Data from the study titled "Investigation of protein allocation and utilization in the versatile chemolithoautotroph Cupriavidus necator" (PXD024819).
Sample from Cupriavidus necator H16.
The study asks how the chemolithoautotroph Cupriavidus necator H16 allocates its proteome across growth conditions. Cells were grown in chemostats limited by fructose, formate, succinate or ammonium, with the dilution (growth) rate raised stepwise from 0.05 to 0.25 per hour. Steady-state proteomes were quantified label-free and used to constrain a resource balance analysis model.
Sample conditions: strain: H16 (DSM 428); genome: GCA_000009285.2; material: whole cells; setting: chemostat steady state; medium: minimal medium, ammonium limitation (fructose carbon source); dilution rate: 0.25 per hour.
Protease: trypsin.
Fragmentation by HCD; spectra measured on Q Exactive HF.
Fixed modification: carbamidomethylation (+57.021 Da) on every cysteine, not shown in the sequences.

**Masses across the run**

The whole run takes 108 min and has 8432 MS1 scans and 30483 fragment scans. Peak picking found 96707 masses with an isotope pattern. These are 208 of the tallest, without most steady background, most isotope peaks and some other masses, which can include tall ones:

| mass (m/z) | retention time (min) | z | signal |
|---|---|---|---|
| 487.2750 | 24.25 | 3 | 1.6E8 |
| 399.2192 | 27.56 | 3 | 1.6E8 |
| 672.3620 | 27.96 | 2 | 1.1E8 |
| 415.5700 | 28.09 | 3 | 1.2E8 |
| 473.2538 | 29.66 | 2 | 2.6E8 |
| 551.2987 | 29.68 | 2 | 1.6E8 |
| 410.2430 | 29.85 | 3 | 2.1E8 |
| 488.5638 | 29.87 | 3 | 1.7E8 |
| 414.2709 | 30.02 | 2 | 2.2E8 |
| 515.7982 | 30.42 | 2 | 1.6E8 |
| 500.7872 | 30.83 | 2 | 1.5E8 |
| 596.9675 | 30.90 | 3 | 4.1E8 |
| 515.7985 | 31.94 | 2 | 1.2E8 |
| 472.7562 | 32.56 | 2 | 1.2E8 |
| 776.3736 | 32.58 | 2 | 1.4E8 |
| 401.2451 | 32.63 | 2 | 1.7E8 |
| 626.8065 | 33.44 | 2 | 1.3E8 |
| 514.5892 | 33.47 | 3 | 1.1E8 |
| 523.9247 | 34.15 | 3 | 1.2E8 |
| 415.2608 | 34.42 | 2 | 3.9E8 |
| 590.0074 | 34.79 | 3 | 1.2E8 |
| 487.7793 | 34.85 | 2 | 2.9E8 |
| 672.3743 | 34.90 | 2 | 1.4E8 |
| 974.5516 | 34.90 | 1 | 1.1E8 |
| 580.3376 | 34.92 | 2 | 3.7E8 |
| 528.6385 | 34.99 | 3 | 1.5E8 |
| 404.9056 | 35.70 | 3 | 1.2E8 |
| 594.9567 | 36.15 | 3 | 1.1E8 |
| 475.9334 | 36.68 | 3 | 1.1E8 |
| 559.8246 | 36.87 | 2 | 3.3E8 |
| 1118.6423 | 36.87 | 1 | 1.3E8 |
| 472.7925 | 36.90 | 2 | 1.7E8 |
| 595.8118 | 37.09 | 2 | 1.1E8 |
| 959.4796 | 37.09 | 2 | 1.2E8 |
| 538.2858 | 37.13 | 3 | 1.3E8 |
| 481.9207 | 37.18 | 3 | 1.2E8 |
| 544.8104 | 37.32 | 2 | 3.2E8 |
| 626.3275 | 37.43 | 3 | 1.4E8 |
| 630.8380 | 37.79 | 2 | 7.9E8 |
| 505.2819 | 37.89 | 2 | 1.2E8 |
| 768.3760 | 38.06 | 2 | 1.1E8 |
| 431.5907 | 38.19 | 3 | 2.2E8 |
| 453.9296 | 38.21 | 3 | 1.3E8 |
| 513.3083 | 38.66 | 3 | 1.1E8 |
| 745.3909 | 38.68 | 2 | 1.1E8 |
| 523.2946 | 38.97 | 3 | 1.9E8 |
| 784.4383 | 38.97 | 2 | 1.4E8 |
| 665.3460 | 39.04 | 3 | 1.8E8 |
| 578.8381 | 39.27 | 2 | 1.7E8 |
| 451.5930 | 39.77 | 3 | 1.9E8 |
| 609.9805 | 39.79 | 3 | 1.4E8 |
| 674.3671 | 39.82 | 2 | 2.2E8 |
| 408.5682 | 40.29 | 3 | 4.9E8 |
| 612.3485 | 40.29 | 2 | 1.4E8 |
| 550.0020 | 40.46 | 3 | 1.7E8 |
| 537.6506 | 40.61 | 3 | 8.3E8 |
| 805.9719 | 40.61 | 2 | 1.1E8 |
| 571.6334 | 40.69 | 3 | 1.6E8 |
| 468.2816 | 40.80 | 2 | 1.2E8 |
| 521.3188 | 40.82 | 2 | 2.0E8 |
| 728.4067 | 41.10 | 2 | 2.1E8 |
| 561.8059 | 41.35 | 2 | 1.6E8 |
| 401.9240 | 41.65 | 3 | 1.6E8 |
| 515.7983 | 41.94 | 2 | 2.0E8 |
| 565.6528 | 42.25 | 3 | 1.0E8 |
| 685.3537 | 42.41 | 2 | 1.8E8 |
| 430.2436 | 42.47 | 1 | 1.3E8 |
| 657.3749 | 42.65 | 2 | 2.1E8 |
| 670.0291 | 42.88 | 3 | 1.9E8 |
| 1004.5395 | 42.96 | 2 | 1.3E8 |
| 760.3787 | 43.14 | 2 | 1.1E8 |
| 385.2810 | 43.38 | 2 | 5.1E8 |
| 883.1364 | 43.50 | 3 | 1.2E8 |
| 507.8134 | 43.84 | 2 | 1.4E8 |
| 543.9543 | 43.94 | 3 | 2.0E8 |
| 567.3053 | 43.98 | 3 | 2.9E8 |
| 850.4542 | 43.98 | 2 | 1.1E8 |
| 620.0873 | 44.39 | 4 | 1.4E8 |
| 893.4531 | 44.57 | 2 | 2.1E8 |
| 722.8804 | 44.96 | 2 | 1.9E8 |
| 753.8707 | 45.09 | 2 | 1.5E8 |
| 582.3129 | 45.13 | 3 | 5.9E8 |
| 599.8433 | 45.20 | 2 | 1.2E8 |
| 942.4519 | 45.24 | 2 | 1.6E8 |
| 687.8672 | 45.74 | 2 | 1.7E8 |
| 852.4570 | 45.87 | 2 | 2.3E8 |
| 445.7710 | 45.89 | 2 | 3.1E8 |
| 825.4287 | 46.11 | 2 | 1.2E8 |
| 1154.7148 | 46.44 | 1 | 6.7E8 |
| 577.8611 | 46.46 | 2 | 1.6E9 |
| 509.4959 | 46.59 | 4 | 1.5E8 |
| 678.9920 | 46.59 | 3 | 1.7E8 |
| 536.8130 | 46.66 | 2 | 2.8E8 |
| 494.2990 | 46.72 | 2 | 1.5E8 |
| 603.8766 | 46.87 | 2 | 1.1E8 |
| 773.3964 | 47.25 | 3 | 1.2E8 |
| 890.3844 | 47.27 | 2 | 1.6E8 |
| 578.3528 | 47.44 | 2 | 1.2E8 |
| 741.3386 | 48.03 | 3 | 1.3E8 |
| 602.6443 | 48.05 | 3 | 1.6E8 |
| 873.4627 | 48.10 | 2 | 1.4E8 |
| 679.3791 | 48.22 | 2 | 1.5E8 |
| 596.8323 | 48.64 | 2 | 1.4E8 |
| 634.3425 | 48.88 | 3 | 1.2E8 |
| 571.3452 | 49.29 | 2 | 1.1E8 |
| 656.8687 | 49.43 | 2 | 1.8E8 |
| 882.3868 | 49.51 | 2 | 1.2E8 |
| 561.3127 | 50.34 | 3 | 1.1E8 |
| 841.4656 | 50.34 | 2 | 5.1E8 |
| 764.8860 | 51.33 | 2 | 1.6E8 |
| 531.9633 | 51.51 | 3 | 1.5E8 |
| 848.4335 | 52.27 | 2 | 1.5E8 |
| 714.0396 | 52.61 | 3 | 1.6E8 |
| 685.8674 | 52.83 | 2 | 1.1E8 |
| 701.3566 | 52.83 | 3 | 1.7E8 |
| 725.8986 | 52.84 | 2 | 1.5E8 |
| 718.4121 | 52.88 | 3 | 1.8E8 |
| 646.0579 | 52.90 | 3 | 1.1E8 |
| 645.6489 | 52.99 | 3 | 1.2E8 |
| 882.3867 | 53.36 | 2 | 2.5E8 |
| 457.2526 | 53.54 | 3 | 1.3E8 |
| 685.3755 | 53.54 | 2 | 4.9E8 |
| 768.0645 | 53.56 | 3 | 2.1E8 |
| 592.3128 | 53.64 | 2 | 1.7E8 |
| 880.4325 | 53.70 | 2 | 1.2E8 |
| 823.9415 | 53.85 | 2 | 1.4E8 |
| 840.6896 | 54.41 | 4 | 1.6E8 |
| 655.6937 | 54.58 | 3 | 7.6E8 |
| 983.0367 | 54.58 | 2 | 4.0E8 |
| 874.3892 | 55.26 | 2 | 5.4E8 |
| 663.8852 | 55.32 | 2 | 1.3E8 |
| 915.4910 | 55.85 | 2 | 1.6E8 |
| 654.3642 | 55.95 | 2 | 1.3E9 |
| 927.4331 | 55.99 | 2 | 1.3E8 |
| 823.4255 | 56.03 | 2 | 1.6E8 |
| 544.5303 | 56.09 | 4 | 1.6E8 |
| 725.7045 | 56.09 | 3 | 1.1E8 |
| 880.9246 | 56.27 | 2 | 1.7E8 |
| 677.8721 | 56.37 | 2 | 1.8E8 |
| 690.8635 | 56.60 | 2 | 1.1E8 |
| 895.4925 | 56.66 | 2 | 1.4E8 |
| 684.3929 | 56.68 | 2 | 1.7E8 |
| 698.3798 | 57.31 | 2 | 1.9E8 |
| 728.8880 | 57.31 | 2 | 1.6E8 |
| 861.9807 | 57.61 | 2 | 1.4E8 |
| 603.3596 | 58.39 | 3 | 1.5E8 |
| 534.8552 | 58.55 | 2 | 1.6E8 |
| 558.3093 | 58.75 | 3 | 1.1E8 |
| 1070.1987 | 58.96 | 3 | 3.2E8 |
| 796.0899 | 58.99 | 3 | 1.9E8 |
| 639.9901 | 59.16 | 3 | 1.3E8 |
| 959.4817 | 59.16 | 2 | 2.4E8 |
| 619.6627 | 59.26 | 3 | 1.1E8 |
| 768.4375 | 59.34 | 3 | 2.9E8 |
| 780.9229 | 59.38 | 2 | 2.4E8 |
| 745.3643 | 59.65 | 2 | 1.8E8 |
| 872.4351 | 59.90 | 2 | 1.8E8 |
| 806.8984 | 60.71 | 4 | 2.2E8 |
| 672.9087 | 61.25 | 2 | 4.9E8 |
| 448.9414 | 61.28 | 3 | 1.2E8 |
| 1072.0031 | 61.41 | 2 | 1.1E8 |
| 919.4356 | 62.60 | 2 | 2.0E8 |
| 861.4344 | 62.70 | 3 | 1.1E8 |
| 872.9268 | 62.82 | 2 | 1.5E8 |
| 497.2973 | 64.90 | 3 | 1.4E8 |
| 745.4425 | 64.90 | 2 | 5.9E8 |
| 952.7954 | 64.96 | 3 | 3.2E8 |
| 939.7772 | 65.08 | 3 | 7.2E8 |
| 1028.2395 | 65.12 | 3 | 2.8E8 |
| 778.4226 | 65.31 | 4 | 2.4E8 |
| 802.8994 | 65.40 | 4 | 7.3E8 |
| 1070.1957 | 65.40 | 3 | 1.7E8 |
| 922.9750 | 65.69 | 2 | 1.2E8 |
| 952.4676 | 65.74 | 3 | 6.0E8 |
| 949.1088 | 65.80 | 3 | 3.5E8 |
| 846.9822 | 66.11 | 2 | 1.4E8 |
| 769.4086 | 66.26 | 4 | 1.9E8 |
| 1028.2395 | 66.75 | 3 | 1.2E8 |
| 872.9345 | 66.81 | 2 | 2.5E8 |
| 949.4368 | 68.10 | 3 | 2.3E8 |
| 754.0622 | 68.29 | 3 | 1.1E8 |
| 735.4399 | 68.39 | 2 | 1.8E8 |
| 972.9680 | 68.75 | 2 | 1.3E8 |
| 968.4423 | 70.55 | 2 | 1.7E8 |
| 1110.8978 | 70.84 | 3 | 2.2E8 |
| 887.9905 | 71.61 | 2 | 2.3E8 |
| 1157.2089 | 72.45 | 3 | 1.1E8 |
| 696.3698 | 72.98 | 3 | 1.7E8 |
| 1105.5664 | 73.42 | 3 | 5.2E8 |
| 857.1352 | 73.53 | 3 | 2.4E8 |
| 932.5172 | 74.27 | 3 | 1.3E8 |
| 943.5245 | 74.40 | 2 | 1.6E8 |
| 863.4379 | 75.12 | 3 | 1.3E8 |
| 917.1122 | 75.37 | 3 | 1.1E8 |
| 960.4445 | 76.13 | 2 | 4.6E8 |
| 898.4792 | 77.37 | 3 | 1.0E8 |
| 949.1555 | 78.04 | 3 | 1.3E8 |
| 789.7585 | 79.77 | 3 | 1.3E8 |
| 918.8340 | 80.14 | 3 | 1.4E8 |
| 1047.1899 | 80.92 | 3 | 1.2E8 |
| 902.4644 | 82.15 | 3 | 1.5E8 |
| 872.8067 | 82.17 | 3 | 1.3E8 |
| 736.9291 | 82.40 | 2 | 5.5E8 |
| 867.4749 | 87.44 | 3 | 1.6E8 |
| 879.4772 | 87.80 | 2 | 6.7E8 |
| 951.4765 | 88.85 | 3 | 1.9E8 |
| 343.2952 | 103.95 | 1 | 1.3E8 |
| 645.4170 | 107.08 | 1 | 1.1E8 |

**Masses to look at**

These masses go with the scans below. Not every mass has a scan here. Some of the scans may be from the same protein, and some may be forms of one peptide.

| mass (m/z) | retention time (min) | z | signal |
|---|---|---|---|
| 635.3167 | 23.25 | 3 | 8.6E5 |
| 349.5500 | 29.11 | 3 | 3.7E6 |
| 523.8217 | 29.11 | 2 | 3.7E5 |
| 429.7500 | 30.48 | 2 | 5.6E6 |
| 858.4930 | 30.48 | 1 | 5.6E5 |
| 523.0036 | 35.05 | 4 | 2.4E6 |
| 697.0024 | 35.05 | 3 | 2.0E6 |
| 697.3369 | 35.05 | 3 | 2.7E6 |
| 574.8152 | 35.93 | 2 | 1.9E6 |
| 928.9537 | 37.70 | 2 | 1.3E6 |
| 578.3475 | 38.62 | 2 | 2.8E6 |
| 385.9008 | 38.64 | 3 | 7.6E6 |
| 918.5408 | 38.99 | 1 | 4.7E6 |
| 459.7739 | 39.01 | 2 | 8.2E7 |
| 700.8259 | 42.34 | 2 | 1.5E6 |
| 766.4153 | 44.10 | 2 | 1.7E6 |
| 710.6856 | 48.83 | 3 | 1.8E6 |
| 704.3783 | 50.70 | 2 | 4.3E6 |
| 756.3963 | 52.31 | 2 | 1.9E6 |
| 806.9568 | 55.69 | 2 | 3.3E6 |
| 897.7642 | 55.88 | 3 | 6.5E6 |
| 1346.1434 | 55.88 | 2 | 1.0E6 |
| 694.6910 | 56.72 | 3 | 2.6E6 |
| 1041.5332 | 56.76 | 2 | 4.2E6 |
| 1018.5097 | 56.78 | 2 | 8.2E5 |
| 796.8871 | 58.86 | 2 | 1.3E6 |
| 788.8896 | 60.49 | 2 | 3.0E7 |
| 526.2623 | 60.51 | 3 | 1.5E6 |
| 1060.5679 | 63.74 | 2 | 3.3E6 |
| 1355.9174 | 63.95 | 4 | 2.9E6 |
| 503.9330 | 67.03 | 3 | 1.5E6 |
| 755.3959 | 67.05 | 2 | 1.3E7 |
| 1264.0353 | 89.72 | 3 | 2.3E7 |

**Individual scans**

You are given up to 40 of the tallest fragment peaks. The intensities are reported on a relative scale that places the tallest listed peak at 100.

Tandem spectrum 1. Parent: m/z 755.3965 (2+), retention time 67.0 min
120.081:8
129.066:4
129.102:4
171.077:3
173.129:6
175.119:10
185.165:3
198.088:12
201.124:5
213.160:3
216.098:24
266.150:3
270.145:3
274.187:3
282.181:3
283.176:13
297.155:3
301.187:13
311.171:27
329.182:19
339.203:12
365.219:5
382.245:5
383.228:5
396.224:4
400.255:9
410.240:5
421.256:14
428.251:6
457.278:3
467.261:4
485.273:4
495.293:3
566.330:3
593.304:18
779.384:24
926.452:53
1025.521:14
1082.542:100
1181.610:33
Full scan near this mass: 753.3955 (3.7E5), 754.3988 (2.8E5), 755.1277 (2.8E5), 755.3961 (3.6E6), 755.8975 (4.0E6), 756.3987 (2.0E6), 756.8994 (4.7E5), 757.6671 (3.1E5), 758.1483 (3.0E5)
Peptide matches:
#1 GASLVGVFWGDFVR (very strong, 99%)
Source protein: NADPH:quinone oxidoreductase (H16_A2377, Q0K949)
Fragment matches: immonium F at 120.081; b2 at 129.066; internal SL-CO at 173.129; y1 at 175.119; internal LV-CO at 185.165; b3-H2O at 198.088; internal SL at 201.124; internal LV at 213.160; b3 at 216.098; y2 at 274.187; a4 at 301.187; b4-H2O at 311.171; b4 at 329.182; a5 at 400.255; b5-H2O at 410.240; y3 at 421.256; b5 at 428.251; a6 at 457.278; b6-H2O at 467.261; b6 at 485.273; b7-H2O at 566.330; y5 at 593.304; y6 at 779.384; y7 at 926.452; y8 at 1025.521; y9 at 1082.542; y10 at 1181.610

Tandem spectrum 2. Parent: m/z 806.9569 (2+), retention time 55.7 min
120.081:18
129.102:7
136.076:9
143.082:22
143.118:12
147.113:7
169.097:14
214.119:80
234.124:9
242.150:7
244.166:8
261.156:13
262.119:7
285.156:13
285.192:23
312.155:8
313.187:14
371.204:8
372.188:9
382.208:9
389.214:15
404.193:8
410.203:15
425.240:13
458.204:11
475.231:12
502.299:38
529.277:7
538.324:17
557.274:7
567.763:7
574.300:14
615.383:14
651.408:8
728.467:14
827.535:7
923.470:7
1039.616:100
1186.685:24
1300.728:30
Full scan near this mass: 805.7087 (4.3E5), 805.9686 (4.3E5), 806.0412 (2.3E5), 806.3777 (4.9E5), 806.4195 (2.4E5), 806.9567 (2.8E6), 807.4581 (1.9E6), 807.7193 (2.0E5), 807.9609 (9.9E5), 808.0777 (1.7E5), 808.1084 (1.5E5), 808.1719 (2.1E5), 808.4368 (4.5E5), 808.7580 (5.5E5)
Peptide matches:
#1 AAAVNFPDVLIIQNK (very strong, 99%)
Source protein: NADPH:quinone oxidoreductase (H16_A2377, Q0K949)
Fragment matches: immonium F at 120.081; y1-H2O at 129.102; b2 at 143.082; y1 at 147.113; b3 at 214.119; internal NF-CO at 234.124; internal IQ at 242.150; y2 at 261.156; internal NF at 262.119; internal AVN at 285.156; a4 at 285.192; internal PDV at 312.155; b4 at 313.187; y3-H2O at 371.204; y3-NH3 at 372.188; y3 at 389.214; b5-NH3 at 410.203; internal PDVL at 425.240; y4 at 502.299; internal PDVLI at 538.324; b6-NH3 at 557.274; b6 at 574.300; y5 at 615.383; internal PDVLII at 651.408; y6 at 728.467; y7 at 827.535; y9 at 1039.616; y10 at 1186.685; y11 at 1300.728

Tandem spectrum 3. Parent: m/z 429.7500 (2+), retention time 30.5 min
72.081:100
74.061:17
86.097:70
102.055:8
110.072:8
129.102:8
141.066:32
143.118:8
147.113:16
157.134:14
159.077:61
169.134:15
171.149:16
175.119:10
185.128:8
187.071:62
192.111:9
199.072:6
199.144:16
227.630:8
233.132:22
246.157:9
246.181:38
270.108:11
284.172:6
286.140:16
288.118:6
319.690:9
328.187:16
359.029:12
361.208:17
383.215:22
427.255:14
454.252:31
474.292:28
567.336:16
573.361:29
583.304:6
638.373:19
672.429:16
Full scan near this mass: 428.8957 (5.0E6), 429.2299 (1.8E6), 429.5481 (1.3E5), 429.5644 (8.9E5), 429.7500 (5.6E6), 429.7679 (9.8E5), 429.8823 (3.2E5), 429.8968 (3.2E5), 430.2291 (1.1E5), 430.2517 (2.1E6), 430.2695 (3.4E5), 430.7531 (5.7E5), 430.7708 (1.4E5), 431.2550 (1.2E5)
Peptide matches:
#1 GEVVIDVK (very strong, 99%)
Source protein: NADPH:quinone oxidoreductase (H16_A2377, Q0K949)
Fragment matches: immonium V at 72.081; immonium L/I at 86.097; immonium E at 102.055; y1-H2O at 129.102; y1 at 147.113; a2 at 159.077; internal VV-CO at 171.149; b2 at 187.071; internal VV at 199.144; y2 at 246.181; b3 at 286.140; internal EVV at 328.187; y3 at 361.208; internal VVID at 427.255; y4 at 474.292; y5 at 573.361; y6 at 672.429
Likely also present: M[+15.9949]LDTAVALAHAR/3 at m/z 428.90, with y1 at 175.119; y2 at 246.157; y3 at 383.215; y4 at 454.252; y5 at 567.336; y6 at 638.373

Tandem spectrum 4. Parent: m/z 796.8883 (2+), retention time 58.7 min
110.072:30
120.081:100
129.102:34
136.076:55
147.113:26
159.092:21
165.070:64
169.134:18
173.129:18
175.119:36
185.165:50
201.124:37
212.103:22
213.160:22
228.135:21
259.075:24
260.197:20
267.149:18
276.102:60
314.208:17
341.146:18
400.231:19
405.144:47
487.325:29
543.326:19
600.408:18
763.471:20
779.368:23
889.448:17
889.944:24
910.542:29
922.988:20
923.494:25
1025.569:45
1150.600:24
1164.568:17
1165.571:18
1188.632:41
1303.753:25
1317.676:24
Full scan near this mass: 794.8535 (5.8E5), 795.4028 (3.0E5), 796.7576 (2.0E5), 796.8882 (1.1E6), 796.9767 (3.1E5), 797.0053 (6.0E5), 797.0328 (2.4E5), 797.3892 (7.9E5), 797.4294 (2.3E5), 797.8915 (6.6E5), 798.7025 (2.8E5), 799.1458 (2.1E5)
Peptide matches:
#1 M[+15.9949]QEYDFYINLLK (very strong, 99%)
Source protein: Uncharacterized protein (H16_B1381, Q0K1F4)
Fragment matches: immonium F at 120.081; y1-H2O at 129.102; immonium Y at 136.076; y1 at 147.113; b2-CH4SO at 212.103; internal IN at 228.135; b2-NH3 at 259.075; y2 at 260.197; b2 at 276.102; b3-CH4SO at 341.146; b3 at 405.144; y4 at 487.325; y5 at 600.408; y6 at 763.471; y7 at 910.542; y8 at 1025.569; y9 at 1188.632; y10 at 1317.676

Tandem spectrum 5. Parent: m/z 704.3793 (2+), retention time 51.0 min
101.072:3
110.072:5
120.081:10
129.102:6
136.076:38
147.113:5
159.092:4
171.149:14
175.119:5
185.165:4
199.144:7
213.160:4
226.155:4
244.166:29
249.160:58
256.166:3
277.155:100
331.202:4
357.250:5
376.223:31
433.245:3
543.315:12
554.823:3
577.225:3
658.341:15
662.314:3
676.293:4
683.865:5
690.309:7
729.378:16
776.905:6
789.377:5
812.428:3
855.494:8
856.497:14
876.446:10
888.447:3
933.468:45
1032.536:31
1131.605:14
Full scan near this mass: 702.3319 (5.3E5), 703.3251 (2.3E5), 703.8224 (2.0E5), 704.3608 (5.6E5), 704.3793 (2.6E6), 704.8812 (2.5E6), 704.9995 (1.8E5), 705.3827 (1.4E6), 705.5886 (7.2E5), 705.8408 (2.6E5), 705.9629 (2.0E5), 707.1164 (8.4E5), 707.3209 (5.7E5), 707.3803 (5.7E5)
Peptide matches:
#1 YLVVGFAN[+0.9840]GEIPK (very strong, 99%)
Source protein: NADPH:quinone oxidoreductase (H16_A2377, Q0K949)
Fragment matches: immonium F at 120.081; y1-H2O at 129.102; immonium Y at 136.076; y1 at 147.113; internal VV-CO at 171.149; internal LV-CO at 185.165; internal VV at 199.144; internal LV at 213.160; y2-H2O at 226.155; y2 at 244.166; a2 at 249.160; internal VVG at 256.166; b2 at 277.155; y3 at 357.250; b3 at 376.223; y5 at 543.315; y6 at 658.341; y7 at 729.378; y8 at 876.446; y9 at 933.468; y10 at 1032.536; y11 at 1131.605

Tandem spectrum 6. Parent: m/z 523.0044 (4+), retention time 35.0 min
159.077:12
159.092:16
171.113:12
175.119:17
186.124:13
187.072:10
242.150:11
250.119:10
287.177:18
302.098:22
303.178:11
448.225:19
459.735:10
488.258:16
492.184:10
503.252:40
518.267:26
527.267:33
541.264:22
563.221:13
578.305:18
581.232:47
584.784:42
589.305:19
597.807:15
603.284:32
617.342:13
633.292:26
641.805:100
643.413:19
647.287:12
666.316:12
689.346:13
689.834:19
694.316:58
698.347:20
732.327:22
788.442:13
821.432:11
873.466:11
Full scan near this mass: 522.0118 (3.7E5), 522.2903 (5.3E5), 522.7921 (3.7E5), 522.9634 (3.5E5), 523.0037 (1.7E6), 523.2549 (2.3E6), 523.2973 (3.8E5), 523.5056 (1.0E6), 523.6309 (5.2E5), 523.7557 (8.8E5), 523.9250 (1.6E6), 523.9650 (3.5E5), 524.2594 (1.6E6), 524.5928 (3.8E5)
Peptide matches:
#1 EHGADALINYSTEDLRER (very strong, 99%)
Source protein: NADPH:quinone oxidoreductase (H16_A2377, Q0K949)
Fragment matches: internal AD-CO at 159.077; y1 at 175.119; internal AD at 187.072; y4++ at 287.177; y7++ at 459.735; b5-H2O at 492.184; y8++ at 503.252; b6-H2O at 563.221; b6 at 581.232; y9++ at 584.784; y10-NH3++ at 633.292; y10++ at 641.805; a7 at 666.316; y11-H2O++ at 689.346; y11-NH3++ at 689.834; b7 at 694.316; y11++ at 698.347
Likely also present: LRFEAFGCAGQASR/3 at m/z 523.92, with y5 at 518.267; y6 at 589.305; b5 at 617.342; b7 at 821.432

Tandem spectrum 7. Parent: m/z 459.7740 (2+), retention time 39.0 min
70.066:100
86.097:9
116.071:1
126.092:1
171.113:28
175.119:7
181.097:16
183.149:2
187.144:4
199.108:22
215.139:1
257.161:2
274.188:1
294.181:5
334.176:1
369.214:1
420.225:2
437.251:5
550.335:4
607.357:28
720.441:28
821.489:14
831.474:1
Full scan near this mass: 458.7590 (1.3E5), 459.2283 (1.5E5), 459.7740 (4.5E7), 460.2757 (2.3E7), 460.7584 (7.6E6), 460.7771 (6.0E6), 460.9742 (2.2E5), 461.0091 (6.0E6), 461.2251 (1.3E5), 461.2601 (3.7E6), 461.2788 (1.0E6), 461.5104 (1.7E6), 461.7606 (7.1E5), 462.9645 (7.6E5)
Peptide matches:
#1 PTLGLYVR (very strong, 99%)
Source protein: Uncharacterized protein (H16_B1381, Q0K1F4)
Fragment matches: immonium P at 70.066; immonium L/I at 86.097; a2 at 171.113; y1 at 175.119; b2-H2O at 181.097; internal TL-CO at 187.144; b2 at 199.108; internal TL at 215.139; y2-NH3 at 257.161; y2 at 274.188; b3-H2O at 294.181; internal GLY at 334.176; b4 at 369.214; y3-NH3 at 420.225; y3 at 437.251; y4 at 550.335; y5 at 607.357; y6 at 720.441; y7 at 821.489

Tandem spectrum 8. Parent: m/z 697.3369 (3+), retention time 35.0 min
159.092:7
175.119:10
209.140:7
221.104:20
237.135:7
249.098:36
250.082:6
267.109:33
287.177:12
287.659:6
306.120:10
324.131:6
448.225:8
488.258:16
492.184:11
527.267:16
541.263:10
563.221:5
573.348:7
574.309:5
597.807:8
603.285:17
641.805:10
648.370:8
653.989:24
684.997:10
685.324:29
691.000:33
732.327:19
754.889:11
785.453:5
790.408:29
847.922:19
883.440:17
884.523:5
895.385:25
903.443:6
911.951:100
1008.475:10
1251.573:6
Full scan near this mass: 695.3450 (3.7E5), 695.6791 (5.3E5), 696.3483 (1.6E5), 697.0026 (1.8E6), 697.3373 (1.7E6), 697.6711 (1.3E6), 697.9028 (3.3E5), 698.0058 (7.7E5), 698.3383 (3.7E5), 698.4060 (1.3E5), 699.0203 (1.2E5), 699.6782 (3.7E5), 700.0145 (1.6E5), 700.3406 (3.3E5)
Peptide matches:
#1 EHGADALINYSTEDLRER selected as M+1 (strong, 90%)
Source protein: NADPH:quinone oxidoreductase (H16_A2377, Q0K949)
Fragment matches: y1 at 175.119; b2-H2O at 249.098; b2 at 267.109; y4++ at 287.177; b3-H2O at 306.120; b3 at 324.131; b5-H2O at 492.184; b6-H2O at 563.221; y4 at 573.348; y10++ at 641.805; y17+++ at 653.989; prec-H2O+++ at 691.000; y12++ at 754.889; y13++ at 790.408; y14++ at 847.922; y15++ at 883.440; y16++ at 911.951

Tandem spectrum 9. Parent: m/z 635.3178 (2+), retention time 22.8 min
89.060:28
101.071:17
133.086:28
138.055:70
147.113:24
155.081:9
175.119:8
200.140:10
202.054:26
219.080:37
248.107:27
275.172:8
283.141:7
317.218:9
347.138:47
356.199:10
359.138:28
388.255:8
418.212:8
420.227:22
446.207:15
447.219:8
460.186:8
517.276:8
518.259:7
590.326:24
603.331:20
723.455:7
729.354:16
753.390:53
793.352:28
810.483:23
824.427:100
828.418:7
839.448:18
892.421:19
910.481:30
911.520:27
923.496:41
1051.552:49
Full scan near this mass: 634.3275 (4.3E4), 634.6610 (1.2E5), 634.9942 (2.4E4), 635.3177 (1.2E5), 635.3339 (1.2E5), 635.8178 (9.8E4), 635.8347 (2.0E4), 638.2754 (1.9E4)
Peptide matches:
#1 AM[+15.9949]QVAYTATAAR (very strong, 99%)
Source protein: Zn-dependent protease with chaperone function (htpX1, Q0K9K3)
Fragment matches: immonium Q at 101.071; b2-CH4SO at 155.081; y1 at 175.119; b2 at 219.080; b3-CH4SO at 283.141; b3 at 347.138; a4 at 418.212; b4 at 446.207; y10-H2O++ at 517.276; y6 at 590.326; y7 at 753.390; y8 at 824.427; y9 at 923.496; y10 at 1051.552

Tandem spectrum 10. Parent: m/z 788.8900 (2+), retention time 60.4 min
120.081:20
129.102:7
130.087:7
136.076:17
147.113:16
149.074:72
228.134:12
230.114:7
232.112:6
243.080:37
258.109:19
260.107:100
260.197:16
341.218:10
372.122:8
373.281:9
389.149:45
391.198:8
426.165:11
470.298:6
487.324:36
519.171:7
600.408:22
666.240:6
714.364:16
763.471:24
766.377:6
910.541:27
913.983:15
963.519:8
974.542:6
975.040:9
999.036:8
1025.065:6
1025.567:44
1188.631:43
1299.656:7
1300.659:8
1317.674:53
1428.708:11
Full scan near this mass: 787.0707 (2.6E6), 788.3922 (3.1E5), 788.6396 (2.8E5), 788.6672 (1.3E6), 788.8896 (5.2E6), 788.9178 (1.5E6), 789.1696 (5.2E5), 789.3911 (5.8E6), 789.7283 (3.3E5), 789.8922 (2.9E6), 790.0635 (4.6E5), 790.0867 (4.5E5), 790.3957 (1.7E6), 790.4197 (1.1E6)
Compared with scan 4, the neutral mass is about 16.00 Da lighter. The peaks in common include scan 4's y2, y4, y5, y6, y7, y8, y9 and y10. Moved by the same mass: scan 4's b2 to 260.107, b3 to 389.149.
Peptide matches:
#1 MQEYDFYINLLK (very strong, 99%)
Source protein: Uncharacterized protein (H16_B1381, Q0K1F4)
Fragment matches: immonium F at 120.081; y1-H2O at 129.102; y1-NH3 at 130.087; immonium Y at 136.076; y1 at 147.113; internal IN at 228.134; internal QE-CO at 230.114; a2 at 232.112; b2-NH3 at 243.080; internal QE at 258.109; b2 at 260.107; y2 at 260.197; internal INL at 341.218; b3-NH3 at 372.122; y3 at 373.281; b3 at 389.149; internal YIN at 391.198; internal YDF at 426.165; y4-NH3 at 470.298; y4 at 487.324; y5 at 600.408; y11-H2O++ at 714.364; y6 at 763.471; y7 at 910.541; y8 at 1025.567; y9 at 1188.631; y10-H2O at 1299.656; y10-H2O iso1 at 1300.659; y10 at 1317.674; y11-NH3 at 1428.708

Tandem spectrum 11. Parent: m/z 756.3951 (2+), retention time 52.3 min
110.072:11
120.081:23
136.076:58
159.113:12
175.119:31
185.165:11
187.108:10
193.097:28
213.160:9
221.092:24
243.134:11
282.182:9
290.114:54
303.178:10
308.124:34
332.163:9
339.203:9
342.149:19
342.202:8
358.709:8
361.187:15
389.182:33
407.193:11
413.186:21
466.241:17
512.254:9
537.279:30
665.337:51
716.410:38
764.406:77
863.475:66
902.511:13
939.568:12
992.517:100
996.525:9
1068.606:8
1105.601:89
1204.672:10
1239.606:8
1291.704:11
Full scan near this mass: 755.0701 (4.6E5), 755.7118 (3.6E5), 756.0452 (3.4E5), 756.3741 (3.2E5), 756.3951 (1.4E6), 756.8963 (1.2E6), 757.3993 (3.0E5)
Peptide matches:
#1 GYSVLEVVQAYQR (very strong, 99%)
Source protein: UDP-glucose 4-epimerase (galE, Q0K4P7)
Fragment matches: immonium Y at 136.076; internal SV-CO at 159.113; y1 at 175.119; internal VL-CO at 185.165; internal SV at 187.108; a2 at 193.097; internal VL at 213.160; b2 at 221.092; internal LE at 243.134; b3-H2O at 290.114; y2 at 303.178; b3 at 308.124; internal VLE at 342.202; b4-H2O at 389.182; b4 at 407.193; y3 at 466.241; y4 at 537.279; y5 at 665.337; y6 at 764.406; y7 at 863.475; y8 at 992.517; y9 at 1105.601; y10 at 1204.672; y11 at 1291.704

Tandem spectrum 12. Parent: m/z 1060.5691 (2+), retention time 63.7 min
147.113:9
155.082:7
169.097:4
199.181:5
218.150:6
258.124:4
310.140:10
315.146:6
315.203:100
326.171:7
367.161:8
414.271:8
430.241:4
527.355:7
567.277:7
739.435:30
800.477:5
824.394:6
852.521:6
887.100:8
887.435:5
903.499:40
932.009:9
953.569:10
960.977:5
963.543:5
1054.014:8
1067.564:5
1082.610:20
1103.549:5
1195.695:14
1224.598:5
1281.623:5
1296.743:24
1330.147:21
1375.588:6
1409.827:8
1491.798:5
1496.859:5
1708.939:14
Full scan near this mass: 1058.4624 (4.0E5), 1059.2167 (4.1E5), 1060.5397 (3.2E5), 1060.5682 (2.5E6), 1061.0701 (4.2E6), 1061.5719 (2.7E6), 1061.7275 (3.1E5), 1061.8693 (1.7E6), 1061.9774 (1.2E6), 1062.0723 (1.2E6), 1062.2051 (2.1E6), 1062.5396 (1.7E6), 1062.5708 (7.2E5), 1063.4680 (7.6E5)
Peptide matches:
#1 AWGPPDSLTIETLPDLVPAK (very strong, 99%)
Source protein: NADPH:quinone oxidoreductase (H16_A2377, Q0K949)
Fragment matches: y1 at 147.113; internal GP at 155.082; internal PA at 169.097; y2 at 218.150; b2 at 258.124; internal PPD at 310.140; b3 at 315.146; y3 at 315.203; internal LPD at 326.171; internal GPPD at 367.161; y4 at 414.271; y5 at 527.355; y7 at 739.435; b8 at 824.394; y8 at 852.521; y17++ at 903.499; y18++ at 932.009; y9 at 953.569; y10 at 1082.610; y11 at 1195.695; y12 at 1296.743; y13 at 1409.827; y14 at 1496.859; y16 at 1708.939

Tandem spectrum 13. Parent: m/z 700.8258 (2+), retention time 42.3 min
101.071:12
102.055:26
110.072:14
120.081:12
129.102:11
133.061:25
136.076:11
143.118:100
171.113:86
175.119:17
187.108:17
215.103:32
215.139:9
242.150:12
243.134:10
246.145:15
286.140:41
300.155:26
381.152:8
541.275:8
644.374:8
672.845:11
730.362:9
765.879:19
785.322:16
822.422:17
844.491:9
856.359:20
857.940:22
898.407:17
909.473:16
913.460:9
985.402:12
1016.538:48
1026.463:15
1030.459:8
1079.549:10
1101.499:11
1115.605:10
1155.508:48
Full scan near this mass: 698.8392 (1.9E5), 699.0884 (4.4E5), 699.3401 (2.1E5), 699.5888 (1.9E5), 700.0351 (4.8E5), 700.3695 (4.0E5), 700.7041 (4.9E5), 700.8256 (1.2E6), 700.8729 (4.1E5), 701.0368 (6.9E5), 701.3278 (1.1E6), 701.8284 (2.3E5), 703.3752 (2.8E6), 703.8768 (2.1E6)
Peptide matches:
#1 GLEAN[+0.9840]GHAFQELGG (strong, 95%)
Source protein: Uncharacterized protein (H16_B1381, Q0K1F4)
Fragment matches: immonium Q at 101.071; immonium E at 102.055; immonium H at 110.072; immonium F at 120.081; y2 at 133.061; a2 at 143.118; b2 at 171.113; internal LE-CO at 215.139; internal LE at 243.134; y3 at 246.145; b3 at 300.155; internal AN[+0.9840]GH at 381.152; b9 at 898.407; b10 at 1026.463; y10 at 1030.459; y11 at 1101.499; b11 at 1155.508

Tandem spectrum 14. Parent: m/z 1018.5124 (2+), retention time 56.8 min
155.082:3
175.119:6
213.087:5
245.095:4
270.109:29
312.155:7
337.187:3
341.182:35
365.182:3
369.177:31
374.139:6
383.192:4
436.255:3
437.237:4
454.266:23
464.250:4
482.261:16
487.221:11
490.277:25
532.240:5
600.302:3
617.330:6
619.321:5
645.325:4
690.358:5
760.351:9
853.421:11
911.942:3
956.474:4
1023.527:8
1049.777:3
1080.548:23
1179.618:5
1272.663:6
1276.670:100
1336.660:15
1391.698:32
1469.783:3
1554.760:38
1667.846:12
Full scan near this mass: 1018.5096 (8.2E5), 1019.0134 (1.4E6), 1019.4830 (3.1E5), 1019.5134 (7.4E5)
Peptide matches:
#1 GPDVIYDPVGGIYAEPAFR (very strong, 99%)
Source protein: NADPH:quinone oxidoreductase (H16_A2377, Q0K949)
Fragment matches: b2 at 155.082; y1 at 175.119; internal PD at 213.087; b3 at 270.109; internal PDV at 312.155; a4 at 341.182; b4 at 369.177; a5 at 454.266; b5-H2O at 464.250; b5 at 482.261; y4 at 490.277; a6 at 617.330; y5 at 619.321; b6 at 645.325; y6 at 690.358; b7 at 760.351; y7 at 853.421; b9 at 956.474; y9 at 1023.527; y10 at 1080.548; y11 at 1179.618; y12 at 1276.670; y13 at 1391.698; y14 at 1554.760; y15 at 1667.846

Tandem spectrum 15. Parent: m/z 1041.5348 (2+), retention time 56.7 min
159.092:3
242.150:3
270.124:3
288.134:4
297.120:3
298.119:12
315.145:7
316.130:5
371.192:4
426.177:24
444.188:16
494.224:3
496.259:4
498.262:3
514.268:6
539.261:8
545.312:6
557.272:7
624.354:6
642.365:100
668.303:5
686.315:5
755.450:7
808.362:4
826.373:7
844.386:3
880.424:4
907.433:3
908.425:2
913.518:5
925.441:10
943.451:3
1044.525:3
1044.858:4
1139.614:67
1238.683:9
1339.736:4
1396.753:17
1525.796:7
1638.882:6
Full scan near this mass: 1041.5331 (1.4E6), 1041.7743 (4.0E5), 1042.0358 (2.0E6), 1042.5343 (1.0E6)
Peptide matches:
#1 EWQLEGTVPESALPPGMLK (very strong, 99%)
Source protein: Uncharacterized protein (H16_B1381, Q0K1F4)
Fragment matches: immonium W at 159.092; internal QL at 242.150; a2 at 288.134; b2-H2O at 298.119; internal WQ at 315.145; b2 at 316.130; internal QLE at 371.192; b3-H2O at 426.177; b3 at 444.188; internal PPGML at 496.259; b4-H2O at 539.261; y5 at 545.312; b4 at 557.272; y6 at 642.365; b5-H2O at 668.303; b5 at 686.315; y7 at 755.450; b7-H2O at 826.373; b7 at 844.386; y9 at 913.518; b8-H2O at 925.441; b8 at 943.451; y11 at 1139.614; y12 at 1238.683; y13 at 1339.736; y14 at 1396.753; y15 at 1525.796; y16 at 1638.882

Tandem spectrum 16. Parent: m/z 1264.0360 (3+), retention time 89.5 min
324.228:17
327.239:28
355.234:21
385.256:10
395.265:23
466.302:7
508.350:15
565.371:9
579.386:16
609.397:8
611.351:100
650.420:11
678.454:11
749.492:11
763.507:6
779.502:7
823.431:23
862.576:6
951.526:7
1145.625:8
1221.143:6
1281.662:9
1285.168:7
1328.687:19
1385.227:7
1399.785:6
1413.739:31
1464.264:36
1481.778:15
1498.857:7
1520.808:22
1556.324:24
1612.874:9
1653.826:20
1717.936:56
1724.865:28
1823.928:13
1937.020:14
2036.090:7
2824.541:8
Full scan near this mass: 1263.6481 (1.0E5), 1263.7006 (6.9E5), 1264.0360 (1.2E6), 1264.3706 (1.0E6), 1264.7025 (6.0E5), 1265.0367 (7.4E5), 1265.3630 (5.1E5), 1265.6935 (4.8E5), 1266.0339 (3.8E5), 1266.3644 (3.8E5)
Peptide matches: unidentified
Seems to contain ions of: ALAVPLLALTGLSQYLEVLVAGDSIAQMKPDPEPLR/3 at m/z 1263.70, with b4 at 355.234; y3 at 385.256; b6 at 565.371; y5 at 611.351; b7 at 678.454; b8 at 749.492; y7 at 823.431; b9 at 862.576; y8 at 951.526; y11 at 1281.662; y13 at 1481.778; y15 at 1653.826; y16 at 1724.865; y17 at 1823.928; y18 at 1937.020; y19 at 2036.090

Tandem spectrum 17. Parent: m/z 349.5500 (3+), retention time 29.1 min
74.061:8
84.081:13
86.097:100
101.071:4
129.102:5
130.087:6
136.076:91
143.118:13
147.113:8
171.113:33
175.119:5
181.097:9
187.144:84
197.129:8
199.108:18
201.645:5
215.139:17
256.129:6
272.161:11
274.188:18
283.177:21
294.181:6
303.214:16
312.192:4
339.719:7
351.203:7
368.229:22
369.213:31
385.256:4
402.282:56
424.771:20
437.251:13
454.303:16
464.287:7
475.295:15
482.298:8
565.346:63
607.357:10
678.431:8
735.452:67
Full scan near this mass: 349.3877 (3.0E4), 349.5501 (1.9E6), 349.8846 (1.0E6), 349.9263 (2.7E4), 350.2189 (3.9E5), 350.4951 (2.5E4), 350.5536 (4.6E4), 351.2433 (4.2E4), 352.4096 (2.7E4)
Relative to scan 7, the neutral mass is about 128.09 Da heavier. Shared peaks include scan 7's b2 and b4. Moved by the same mass: scan 7's y1 to 303.214 (y2 here), y2 to 402.282 (y3 here), y3 to 565.346 (y4 here), y4 to 678.431 (y5 here), y5 to 735.452 (y6 here).
Peptide matches:
#1 PTLGLYVRK (very strong, 99%)
Source protein: Uncharacterized protein (H16_B1381, Q0K1F4)
Fragment matches: y1++ at 74.061; immonium K-NH3 at 84.081; immonium L/I at 86.097; y1-H2O at 129.102; y1-NH3 at 130.087; immonium Y at 136.076; y1 at 147.113; a2 at 171.113; b2-H2O at 181.097; internal TL-CO at 187.144; internal TL-H2O at 197.129; b2 at 199.108; y3++ at 201.645; internal TL at 215.139; internal TLG at 272.161; y4++ at 283.177; b3-H2O at 294.181; y2 at 303.214; b3 at 312.192; y5++ at 339.719; b4-H2O at 351.203; y6++ at 368.229; b4 at 369.213; y3-NH3 at 385.256; y3 at 402.282; y7++ at 424.771; a5 at 454.303; b5-H2O at 464.287; y8++ at 475.295; b5 at 482.298; y4 at 565.346; y5 at 678.431; y6 at 735.452

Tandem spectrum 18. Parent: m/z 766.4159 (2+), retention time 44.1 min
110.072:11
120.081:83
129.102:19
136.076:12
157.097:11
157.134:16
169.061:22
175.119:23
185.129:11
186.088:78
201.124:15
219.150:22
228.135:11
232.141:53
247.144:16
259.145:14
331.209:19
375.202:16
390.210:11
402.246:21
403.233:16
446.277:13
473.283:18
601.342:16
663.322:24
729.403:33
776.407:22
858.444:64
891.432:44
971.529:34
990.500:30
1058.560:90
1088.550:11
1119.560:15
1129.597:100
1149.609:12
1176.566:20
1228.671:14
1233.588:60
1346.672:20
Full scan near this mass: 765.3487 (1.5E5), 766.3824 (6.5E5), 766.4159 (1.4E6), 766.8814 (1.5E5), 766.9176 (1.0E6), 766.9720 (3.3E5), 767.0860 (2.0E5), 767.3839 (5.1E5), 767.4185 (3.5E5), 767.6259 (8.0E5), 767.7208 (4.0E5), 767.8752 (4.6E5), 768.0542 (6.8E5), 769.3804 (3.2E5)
Peptide matches:
#1 GVFVASLEQQAAVGR (very strong, 99%)
Source protein: FadR family transcriptional regulator (E6A55_31570, A0AAF1D4N8)
Fragment matches: immonium F at 120.081; a2 at 129.102; b2 at 157.097; y1 at 175.119; internal SL at 201.124; internal VF-CO at 219.150; internal AVG at 228.135; y2 at 232.141; internal VF at 247.144; y3 at 331.209; y4 at 402.246; b4 at 403.233; y5 at 473.283; y6 at 601.342; y7 at 729.403; y8 at 858.444; y9 at 971.529; y10 at 1058.560; y11 at 1129.597; y12 at 1228.671

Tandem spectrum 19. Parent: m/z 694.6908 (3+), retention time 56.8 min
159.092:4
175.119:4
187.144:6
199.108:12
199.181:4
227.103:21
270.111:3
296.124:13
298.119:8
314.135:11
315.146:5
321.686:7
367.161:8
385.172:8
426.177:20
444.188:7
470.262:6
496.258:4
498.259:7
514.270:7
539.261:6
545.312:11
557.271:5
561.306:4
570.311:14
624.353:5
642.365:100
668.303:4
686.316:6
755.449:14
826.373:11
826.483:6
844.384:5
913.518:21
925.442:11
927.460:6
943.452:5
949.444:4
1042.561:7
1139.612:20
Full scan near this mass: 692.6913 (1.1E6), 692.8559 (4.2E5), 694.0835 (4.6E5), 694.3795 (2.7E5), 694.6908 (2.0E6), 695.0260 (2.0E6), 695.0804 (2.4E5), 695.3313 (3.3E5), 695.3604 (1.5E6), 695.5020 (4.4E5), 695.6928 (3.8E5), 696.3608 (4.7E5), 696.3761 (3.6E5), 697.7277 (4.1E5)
The same neutral mass as scan 15, at another charge and at about the same time. Shared peaks include that scan's b5, b7, b8, y5, y6, y7, y9 and y11.
Peptide matches:
#1 EWQLEGTVPESALPPGMLK (very strong, 99%)
Source protein: Uncharacterized protein (H16_B1381, Q0K1F4)
Fragment matches: immonium W at 159.092; internal PE-CO at 199.108; internal PE at 227.103; internal PES-H2O at 296.124; b2-H2O at 298.119; internal PES at 314.135; internal WQ at 315.146; y6++ at 321.686; internal PESA at 385.172; b3-H2O at 426.177; b3 at 444.188; internal PPGML at 496.258; internal PESAL at 498.259; b4-H2O at 539.261; y5 at 545.312; b4 at 557.271; y11-H2O++ at 561.306; y11++ at 570.311; y6 at 642.365; b5-H2O at 668.303; b5 at 686.316; y7 at 755.449; b7-H2O at 826.373; y8 at 826.483; b7 at 844.384; y9 at 913.518; b8-H2O at 925.442; b8 at 943.452; y10 at 1042.561; y11 at 1139.612

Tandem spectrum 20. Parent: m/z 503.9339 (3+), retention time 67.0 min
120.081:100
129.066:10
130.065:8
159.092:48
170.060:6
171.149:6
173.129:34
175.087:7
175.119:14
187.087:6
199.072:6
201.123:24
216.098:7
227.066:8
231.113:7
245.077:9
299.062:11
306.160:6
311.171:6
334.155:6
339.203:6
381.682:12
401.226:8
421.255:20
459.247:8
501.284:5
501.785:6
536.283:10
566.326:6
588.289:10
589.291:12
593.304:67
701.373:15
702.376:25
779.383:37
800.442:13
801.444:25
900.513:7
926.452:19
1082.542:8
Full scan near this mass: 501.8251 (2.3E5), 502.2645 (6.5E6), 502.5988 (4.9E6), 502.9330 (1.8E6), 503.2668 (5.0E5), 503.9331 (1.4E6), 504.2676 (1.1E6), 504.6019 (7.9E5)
Same neutral mass as scan 1, in a different charge state and at about the same time. The peaks in common include scan 1's b2, b3, y1, y3, y5, y6, y7 and y9.
Peptide matches:
#1 GASLVGVFWGDFVR (very strong, 99%)
Source protein: NADPH:quinone oxidoreductase (H16_A2377, Q0K949)
Fragment matches: immonium F at 120.081; b2 at 129.066; immonium W at 159.092; internal SL-CO at 173.129; y1 at 175.119; internal SL at 201.123; b3 at 216.098; internal FW-CO at 306.160; b4-H2O at 311.171; internal FW at 334.155; y6-NH3++ at 381.682; y3 at 421.255; y4 at 536.283; b7-H2O at 566.326; y5 at 593.304; y6 at 779.383; y7 at 926.452; y9 at 1082.542

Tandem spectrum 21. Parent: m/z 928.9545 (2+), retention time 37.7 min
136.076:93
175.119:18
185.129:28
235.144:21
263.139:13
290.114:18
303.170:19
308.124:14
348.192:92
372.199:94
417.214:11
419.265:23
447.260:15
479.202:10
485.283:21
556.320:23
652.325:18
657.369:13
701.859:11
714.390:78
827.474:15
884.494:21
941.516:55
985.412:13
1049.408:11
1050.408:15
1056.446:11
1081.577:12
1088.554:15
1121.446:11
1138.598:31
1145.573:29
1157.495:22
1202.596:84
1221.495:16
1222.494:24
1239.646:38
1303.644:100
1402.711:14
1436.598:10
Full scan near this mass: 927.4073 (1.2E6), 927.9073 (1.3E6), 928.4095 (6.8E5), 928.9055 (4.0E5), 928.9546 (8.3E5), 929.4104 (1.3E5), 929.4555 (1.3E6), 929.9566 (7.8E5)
Peptide matches: no peptide assigned

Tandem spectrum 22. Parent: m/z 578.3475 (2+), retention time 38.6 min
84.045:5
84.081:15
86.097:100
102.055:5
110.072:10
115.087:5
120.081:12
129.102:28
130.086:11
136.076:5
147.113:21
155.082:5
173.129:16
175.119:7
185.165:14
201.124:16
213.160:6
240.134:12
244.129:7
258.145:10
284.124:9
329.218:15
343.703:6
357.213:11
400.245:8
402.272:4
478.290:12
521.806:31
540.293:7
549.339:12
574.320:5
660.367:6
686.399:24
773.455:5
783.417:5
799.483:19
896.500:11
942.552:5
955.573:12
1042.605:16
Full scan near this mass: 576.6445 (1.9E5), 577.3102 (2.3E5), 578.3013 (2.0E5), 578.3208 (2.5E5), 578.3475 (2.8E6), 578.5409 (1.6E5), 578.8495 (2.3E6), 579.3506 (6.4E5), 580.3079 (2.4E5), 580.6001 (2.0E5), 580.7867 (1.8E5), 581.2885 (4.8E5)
Peptide matches:
#1 ISGVIHFAALK (very strong, 99%)
Source protein: UDP-glucose 4-epimerase (galE, Q0K4P7)
Fragment matches: immonium K-NH3 at 84.081; immonium L/I at 86.097; immonium H at 110.072; immonium F at 120.081; y1-H2O at 129.102; y1-NH3 at 130.086; y1 at 147.113; a2 at 173.129; internal VI-CO at 185.165; b2 at 201.124; internal VI at 213.160; b3-H2O at 240.134; internal SGV at 244.129; b3 at 258.145; a4 at 329.218; y6++ at 343.703; b4 at 357.213; y7++ at 400.245; y4 at 402.272; y9++ at 478.290; y10++ at 521.806; y5 at 549.339; y6 at 686.399; y7 at 799.483; b9 at 896.500; y9 at 955.573; y10 at 1042.605

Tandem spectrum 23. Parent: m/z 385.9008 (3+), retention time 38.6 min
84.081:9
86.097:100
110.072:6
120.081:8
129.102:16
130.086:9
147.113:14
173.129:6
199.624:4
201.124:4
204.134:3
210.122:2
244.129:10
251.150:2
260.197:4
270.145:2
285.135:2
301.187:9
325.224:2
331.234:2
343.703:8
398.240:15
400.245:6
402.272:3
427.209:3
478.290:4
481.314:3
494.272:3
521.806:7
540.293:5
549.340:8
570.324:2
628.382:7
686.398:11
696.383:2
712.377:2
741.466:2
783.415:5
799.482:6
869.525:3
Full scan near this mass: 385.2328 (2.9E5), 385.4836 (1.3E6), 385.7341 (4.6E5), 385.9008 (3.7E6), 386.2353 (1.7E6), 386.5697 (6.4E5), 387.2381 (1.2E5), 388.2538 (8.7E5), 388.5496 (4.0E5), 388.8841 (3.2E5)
The same neutral mass as scan 22, at another charge and at about the same time. Shared peaks include scan 22's y4, y5, y6, y6++, y7, y7++, y9++ and y10++.
Peptide matches:
#1 ISGVIHFAALK (very strong, 99%)
Source protein: UDP-glucose 4-epimerase (galE, Q0K4P7)
Fragment matches: immonium K-NH3 at 84.081; immonium L/I at 86.097; immonium H at 110.072; immonium F at 120.081; y1-H2O at 129.102; y1-NH3 at 130.086; y1 at 147.113; a2 at 173.129; b2 at 201.124; internal SGV at 244.129; internal IH at 251.150; y2 at 260.197; internal HF at 285.135; y3 at 331.234; y6++ at 343.703; y7++ at 400.245; y4 at 402.272; internal HFAA at 427.209; y9++ at 478.290; y10++ at 521.806; y5 at 549.340; y6 at 686.398; y7 at 799.482
Likely also present: KPVVGFIAGVTAPPGK/4 at m/z 385.23, with y2 at 204.134; y3 at 301.187; b3 at 325.224; y4 at 398.240; b5 at 481.314; y6 at 570.324; b6 at 628.382; b7 at 741.466; b9 at 869.525

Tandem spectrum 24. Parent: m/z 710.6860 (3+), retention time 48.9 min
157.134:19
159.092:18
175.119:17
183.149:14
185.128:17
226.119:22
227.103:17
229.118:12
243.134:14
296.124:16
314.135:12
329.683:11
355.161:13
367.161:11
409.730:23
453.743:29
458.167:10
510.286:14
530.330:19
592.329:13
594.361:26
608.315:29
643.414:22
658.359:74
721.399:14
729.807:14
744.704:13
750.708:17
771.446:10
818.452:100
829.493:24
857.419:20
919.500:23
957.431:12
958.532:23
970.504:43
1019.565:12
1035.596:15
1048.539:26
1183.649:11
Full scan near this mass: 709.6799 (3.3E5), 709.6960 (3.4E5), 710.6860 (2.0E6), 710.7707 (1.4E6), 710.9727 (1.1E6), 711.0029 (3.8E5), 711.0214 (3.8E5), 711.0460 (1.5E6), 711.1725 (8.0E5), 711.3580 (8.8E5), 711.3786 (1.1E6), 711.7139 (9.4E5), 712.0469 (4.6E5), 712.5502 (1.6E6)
Peptide matches:
#1 EW[+31.9898]QLEGTVPESALPPGM[+15.9949]LK (very weak, 35%)
Source protein: Uncharacterized protein (H16_B1381, Q0K1F4), if the peptide is right
Fragment matches: immonium W at 159.092; y6++ at 329.683; b3-H2O at 458.167; y6-CH4SO at 594.361; y6 at 658.359; y7 at 771.446; b8-H2O at 957.431

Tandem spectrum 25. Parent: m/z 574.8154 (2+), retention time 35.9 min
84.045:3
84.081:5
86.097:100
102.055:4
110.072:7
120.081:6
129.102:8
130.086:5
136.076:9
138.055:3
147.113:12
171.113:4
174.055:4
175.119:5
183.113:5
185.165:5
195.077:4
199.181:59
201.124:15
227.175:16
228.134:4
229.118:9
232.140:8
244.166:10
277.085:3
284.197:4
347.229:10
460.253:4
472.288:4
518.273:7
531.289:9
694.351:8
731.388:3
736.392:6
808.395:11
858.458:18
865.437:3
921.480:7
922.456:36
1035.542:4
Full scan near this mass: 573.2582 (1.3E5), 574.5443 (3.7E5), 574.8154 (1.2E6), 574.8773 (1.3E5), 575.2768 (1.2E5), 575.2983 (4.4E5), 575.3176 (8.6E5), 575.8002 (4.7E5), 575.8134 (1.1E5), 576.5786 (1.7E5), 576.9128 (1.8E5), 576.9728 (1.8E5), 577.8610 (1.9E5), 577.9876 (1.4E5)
Peptide matches:
#1 LLGEM[+15.9949]EITVK (very strong, 99%)
Source protein: FadR family transcriptional regulator (E6A55_31570, A0AAF1D4N8)
Fragment matches: immonium E-H2O at 84.045; immonium K-NH3 at 84.081; immonium L/I at 86.097; immonium E at 102.055; y1-H2O at 129.102; y1-NH3 at 130.086; y1 at 147.113; internal LG at 171.113; internal TV-H2O at 183.113; a2 at 199.181; internal TV at 201.124; b2 at 227.175; internal EM[+15.9949] at 277.085; b3 at 284.197; y3 at 347.229; y9++ at 518.273; y6 at 736.392; y8-CH4SO at 858.458; y7 at 865.437; y8 at 922.456; y9 at 1035.542

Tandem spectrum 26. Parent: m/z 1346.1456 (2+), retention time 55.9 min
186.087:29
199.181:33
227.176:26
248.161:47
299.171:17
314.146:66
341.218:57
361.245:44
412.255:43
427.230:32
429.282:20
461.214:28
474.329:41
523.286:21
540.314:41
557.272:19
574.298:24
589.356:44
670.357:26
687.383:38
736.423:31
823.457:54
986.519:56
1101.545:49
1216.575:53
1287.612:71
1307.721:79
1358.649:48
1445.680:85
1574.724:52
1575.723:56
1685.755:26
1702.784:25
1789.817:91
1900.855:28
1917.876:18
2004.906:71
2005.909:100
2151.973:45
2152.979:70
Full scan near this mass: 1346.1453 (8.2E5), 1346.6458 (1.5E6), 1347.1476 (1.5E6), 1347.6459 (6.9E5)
Peptide matches:
#1 LINAQFSQSQESAADDYSFDLLTK (very strong, 99%)
Source protein: Zn-dependent protease with chaperone function (htpX1, Q0K9K3)
Fragment matches: internal NA at 186.087; a2 at 199.181; b2 at 227.176; y2 at 248.161; internal INA at 299.171; internal NAQ at 314.146; b3 at 341.218; y3 at 361.245; b4 at 412.255; internal INAQ at 427.230; internal NAQF at 461.214; y4 at 474.329; b5-NH3 at 523.286; b5 at 540.314; y5 at 589.356; b6-NH3 at 670.357; b6 at 687.383; y6 at 736.423; y7 at 823.457; y8 at 986.519; y9 at 1101.545; y10 at 1216.575; y11 at 1287.612; y12 at 1358.649; y13 at 1445.680; y14 at 1574.724; y14 iso1 at 1575.723; y15-NH3 at 1685.755; y15 at 1702.784; y16 at 1789.817; y17-NH3 at 1900.855; y17 at 1917.876; y18 at 2004.906; y18 iso1 at 2005.909; y19 at 2151.973; y19 iso1 at 2152.979

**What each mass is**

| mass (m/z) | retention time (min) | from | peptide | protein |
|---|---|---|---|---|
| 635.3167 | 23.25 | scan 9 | AM[+15.9949]QVAYTATAAR | htpX1 |
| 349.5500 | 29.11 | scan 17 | PTLGLYVRK | Uncharacterized protein (Q0K1F4) |
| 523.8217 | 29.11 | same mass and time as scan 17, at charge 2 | PTLGLYVRK | Uncharacterized protein (Q0K1F4) |
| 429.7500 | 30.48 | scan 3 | GEVVIDVK | NADPH:quinone oxidoreductase (Q0K949) |
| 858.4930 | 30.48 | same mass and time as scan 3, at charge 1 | GEVVIDVK | NADPH:quinone oxidoreductase (Q0K949) |
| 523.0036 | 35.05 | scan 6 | EHGADALINYSTEDLRER | NADPH:quinone oxidoreductase (Q0K949) |
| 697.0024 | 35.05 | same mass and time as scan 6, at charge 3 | EHGADALINYSTEDLRER | NADPH:quinone oxidoreductase (Q0K949) |
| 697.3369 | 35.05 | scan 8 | EHGADALINYSTEDLRER selected as M+1 | NADPH:quinone oxidoreductase (Q0K949) |
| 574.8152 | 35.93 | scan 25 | LLGEM[+15.9949]EITVK | FadR family transcriptional regulator (A0AAF1D4N8) |
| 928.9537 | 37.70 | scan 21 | unassigned | - |
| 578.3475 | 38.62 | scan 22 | ISGVIHFAALK | galE |
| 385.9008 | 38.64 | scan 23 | ISGVIHFAALK | galE |
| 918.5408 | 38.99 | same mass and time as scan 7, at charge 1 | PTLGLYVR | Uncharacterized protein (Q0K1F4) |
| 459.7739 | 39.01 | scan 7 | PTLGLYVR | Uncharacterized protein (Q0K1F4) |
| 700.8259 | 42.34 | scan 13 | GLEAN[+0.9840]GHAFQELGG | Uncharacterized protein (Q0K1F4) |
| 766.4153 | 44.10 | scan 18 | GVFVASLEQQAAVGR | FadR family transcriptional regulator (A0AAF1D4N8) |
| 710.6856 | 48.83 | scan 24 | EW[+31.9898]QLEGTVPESALPPGM[+15.9949]LK (only a guess) | Uncharacterized protein (Q0K1F4), if the peptide is right |
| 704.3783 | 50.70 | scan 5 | YLVVGFAN[+0.9840]GEIPK | NADPH:quinone oxidoreductase (Q0K949) |
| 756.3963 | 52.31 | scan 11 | GYSVLEVVQAYQR | galE |
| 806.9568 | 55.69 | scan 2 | AAAVNFPDVLIIQNK | NADPH:quinone oxidoreductase (Q0K949) |
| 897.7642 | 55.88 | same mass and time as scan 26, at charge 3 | LINAQFSQSQESAADDYSFDLLTK | htpX1 |
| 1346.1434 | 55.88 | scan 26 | LINAQFSQSQESAADDYSFDLLTK | htpX1 |
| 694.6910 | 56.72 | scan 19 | EWQLEGTVPESALPPGMLK | Uncharacterized protein (Q0K1F4) |
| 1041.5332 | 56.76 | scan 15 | EWQLEGTVPESALPPGMLK | Uncharacterized protein (Q0K1F4) |
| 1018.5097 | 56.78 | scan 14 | GPDVIYDPVGGIYAEPAFR | NADPH:quinone oxidoreductase (Q0K949) |
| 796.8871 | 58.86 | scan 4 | M[+15.9949]QEYDFYINLLK | Uncharacterized protein (Q0K1F4) |
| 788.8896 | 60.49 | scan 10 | MQEYDFYINLLK | Uncharacterized protein (Q0K1F4) |
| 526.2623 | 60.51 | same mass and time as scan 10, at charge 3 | MQEYDFYINLLK | Uncharacterized protein (Q0K1F4) |
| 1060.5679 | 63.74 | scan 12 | AWGPPDSLTIETLPDLVPAK | NADPH:quinone oxidoreductase (Q0K949) |
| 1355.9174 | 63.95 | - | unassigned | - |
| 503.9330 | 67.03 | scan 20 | GASLVGVFWGDFVR | NADPH:quinone oxidoreductase (Q0K949) |
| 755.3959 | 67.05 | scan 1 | GASLVGVFWGDFVR | NADPH:quinone oxidoreductase (Q0K949) |
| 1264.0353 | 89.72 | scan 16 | unassigned | - |

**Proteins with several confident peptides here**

- Scans 1, 2, 3, 5, 6, 8, 12, 14 and 20: 7 peptides of NADPH:quinone oxidoreductase (H16_A2377, Q0K949). These scans cover residues 8-50, 182-199, 208-226, 234-246 and 256-269 of its 324 residues.
- Scans 4, 7, 10, 13, 15, 17 and 19: 5 peptides of Uncharacterized protein (H16_B1381, Q0K1F4). These scans cover residues 1-21 and 33-65 of its 65 residues. Scan 24 may belong here too.
- Scans 9 and 26: 2 peptides of Zn-dependent protease with chaperone function (htpX1, Q0K9K3). These scans cover residues 163-174 and 200-223 of its 270 residues.
- Scans 11, 22 and 23: 2 peptides of UDP-glucose 4-epimerase (galE, Q0K4P7). These scans cover residues 76-86 and 267-279 of its 339 residues.
- Scans 18 and 25: 2 peptides of FadR family transcriptional regulator (E6A55_31570, A0AAF1D4N8). These scans cover residues 92-106 and 150-159 of its 259 residues.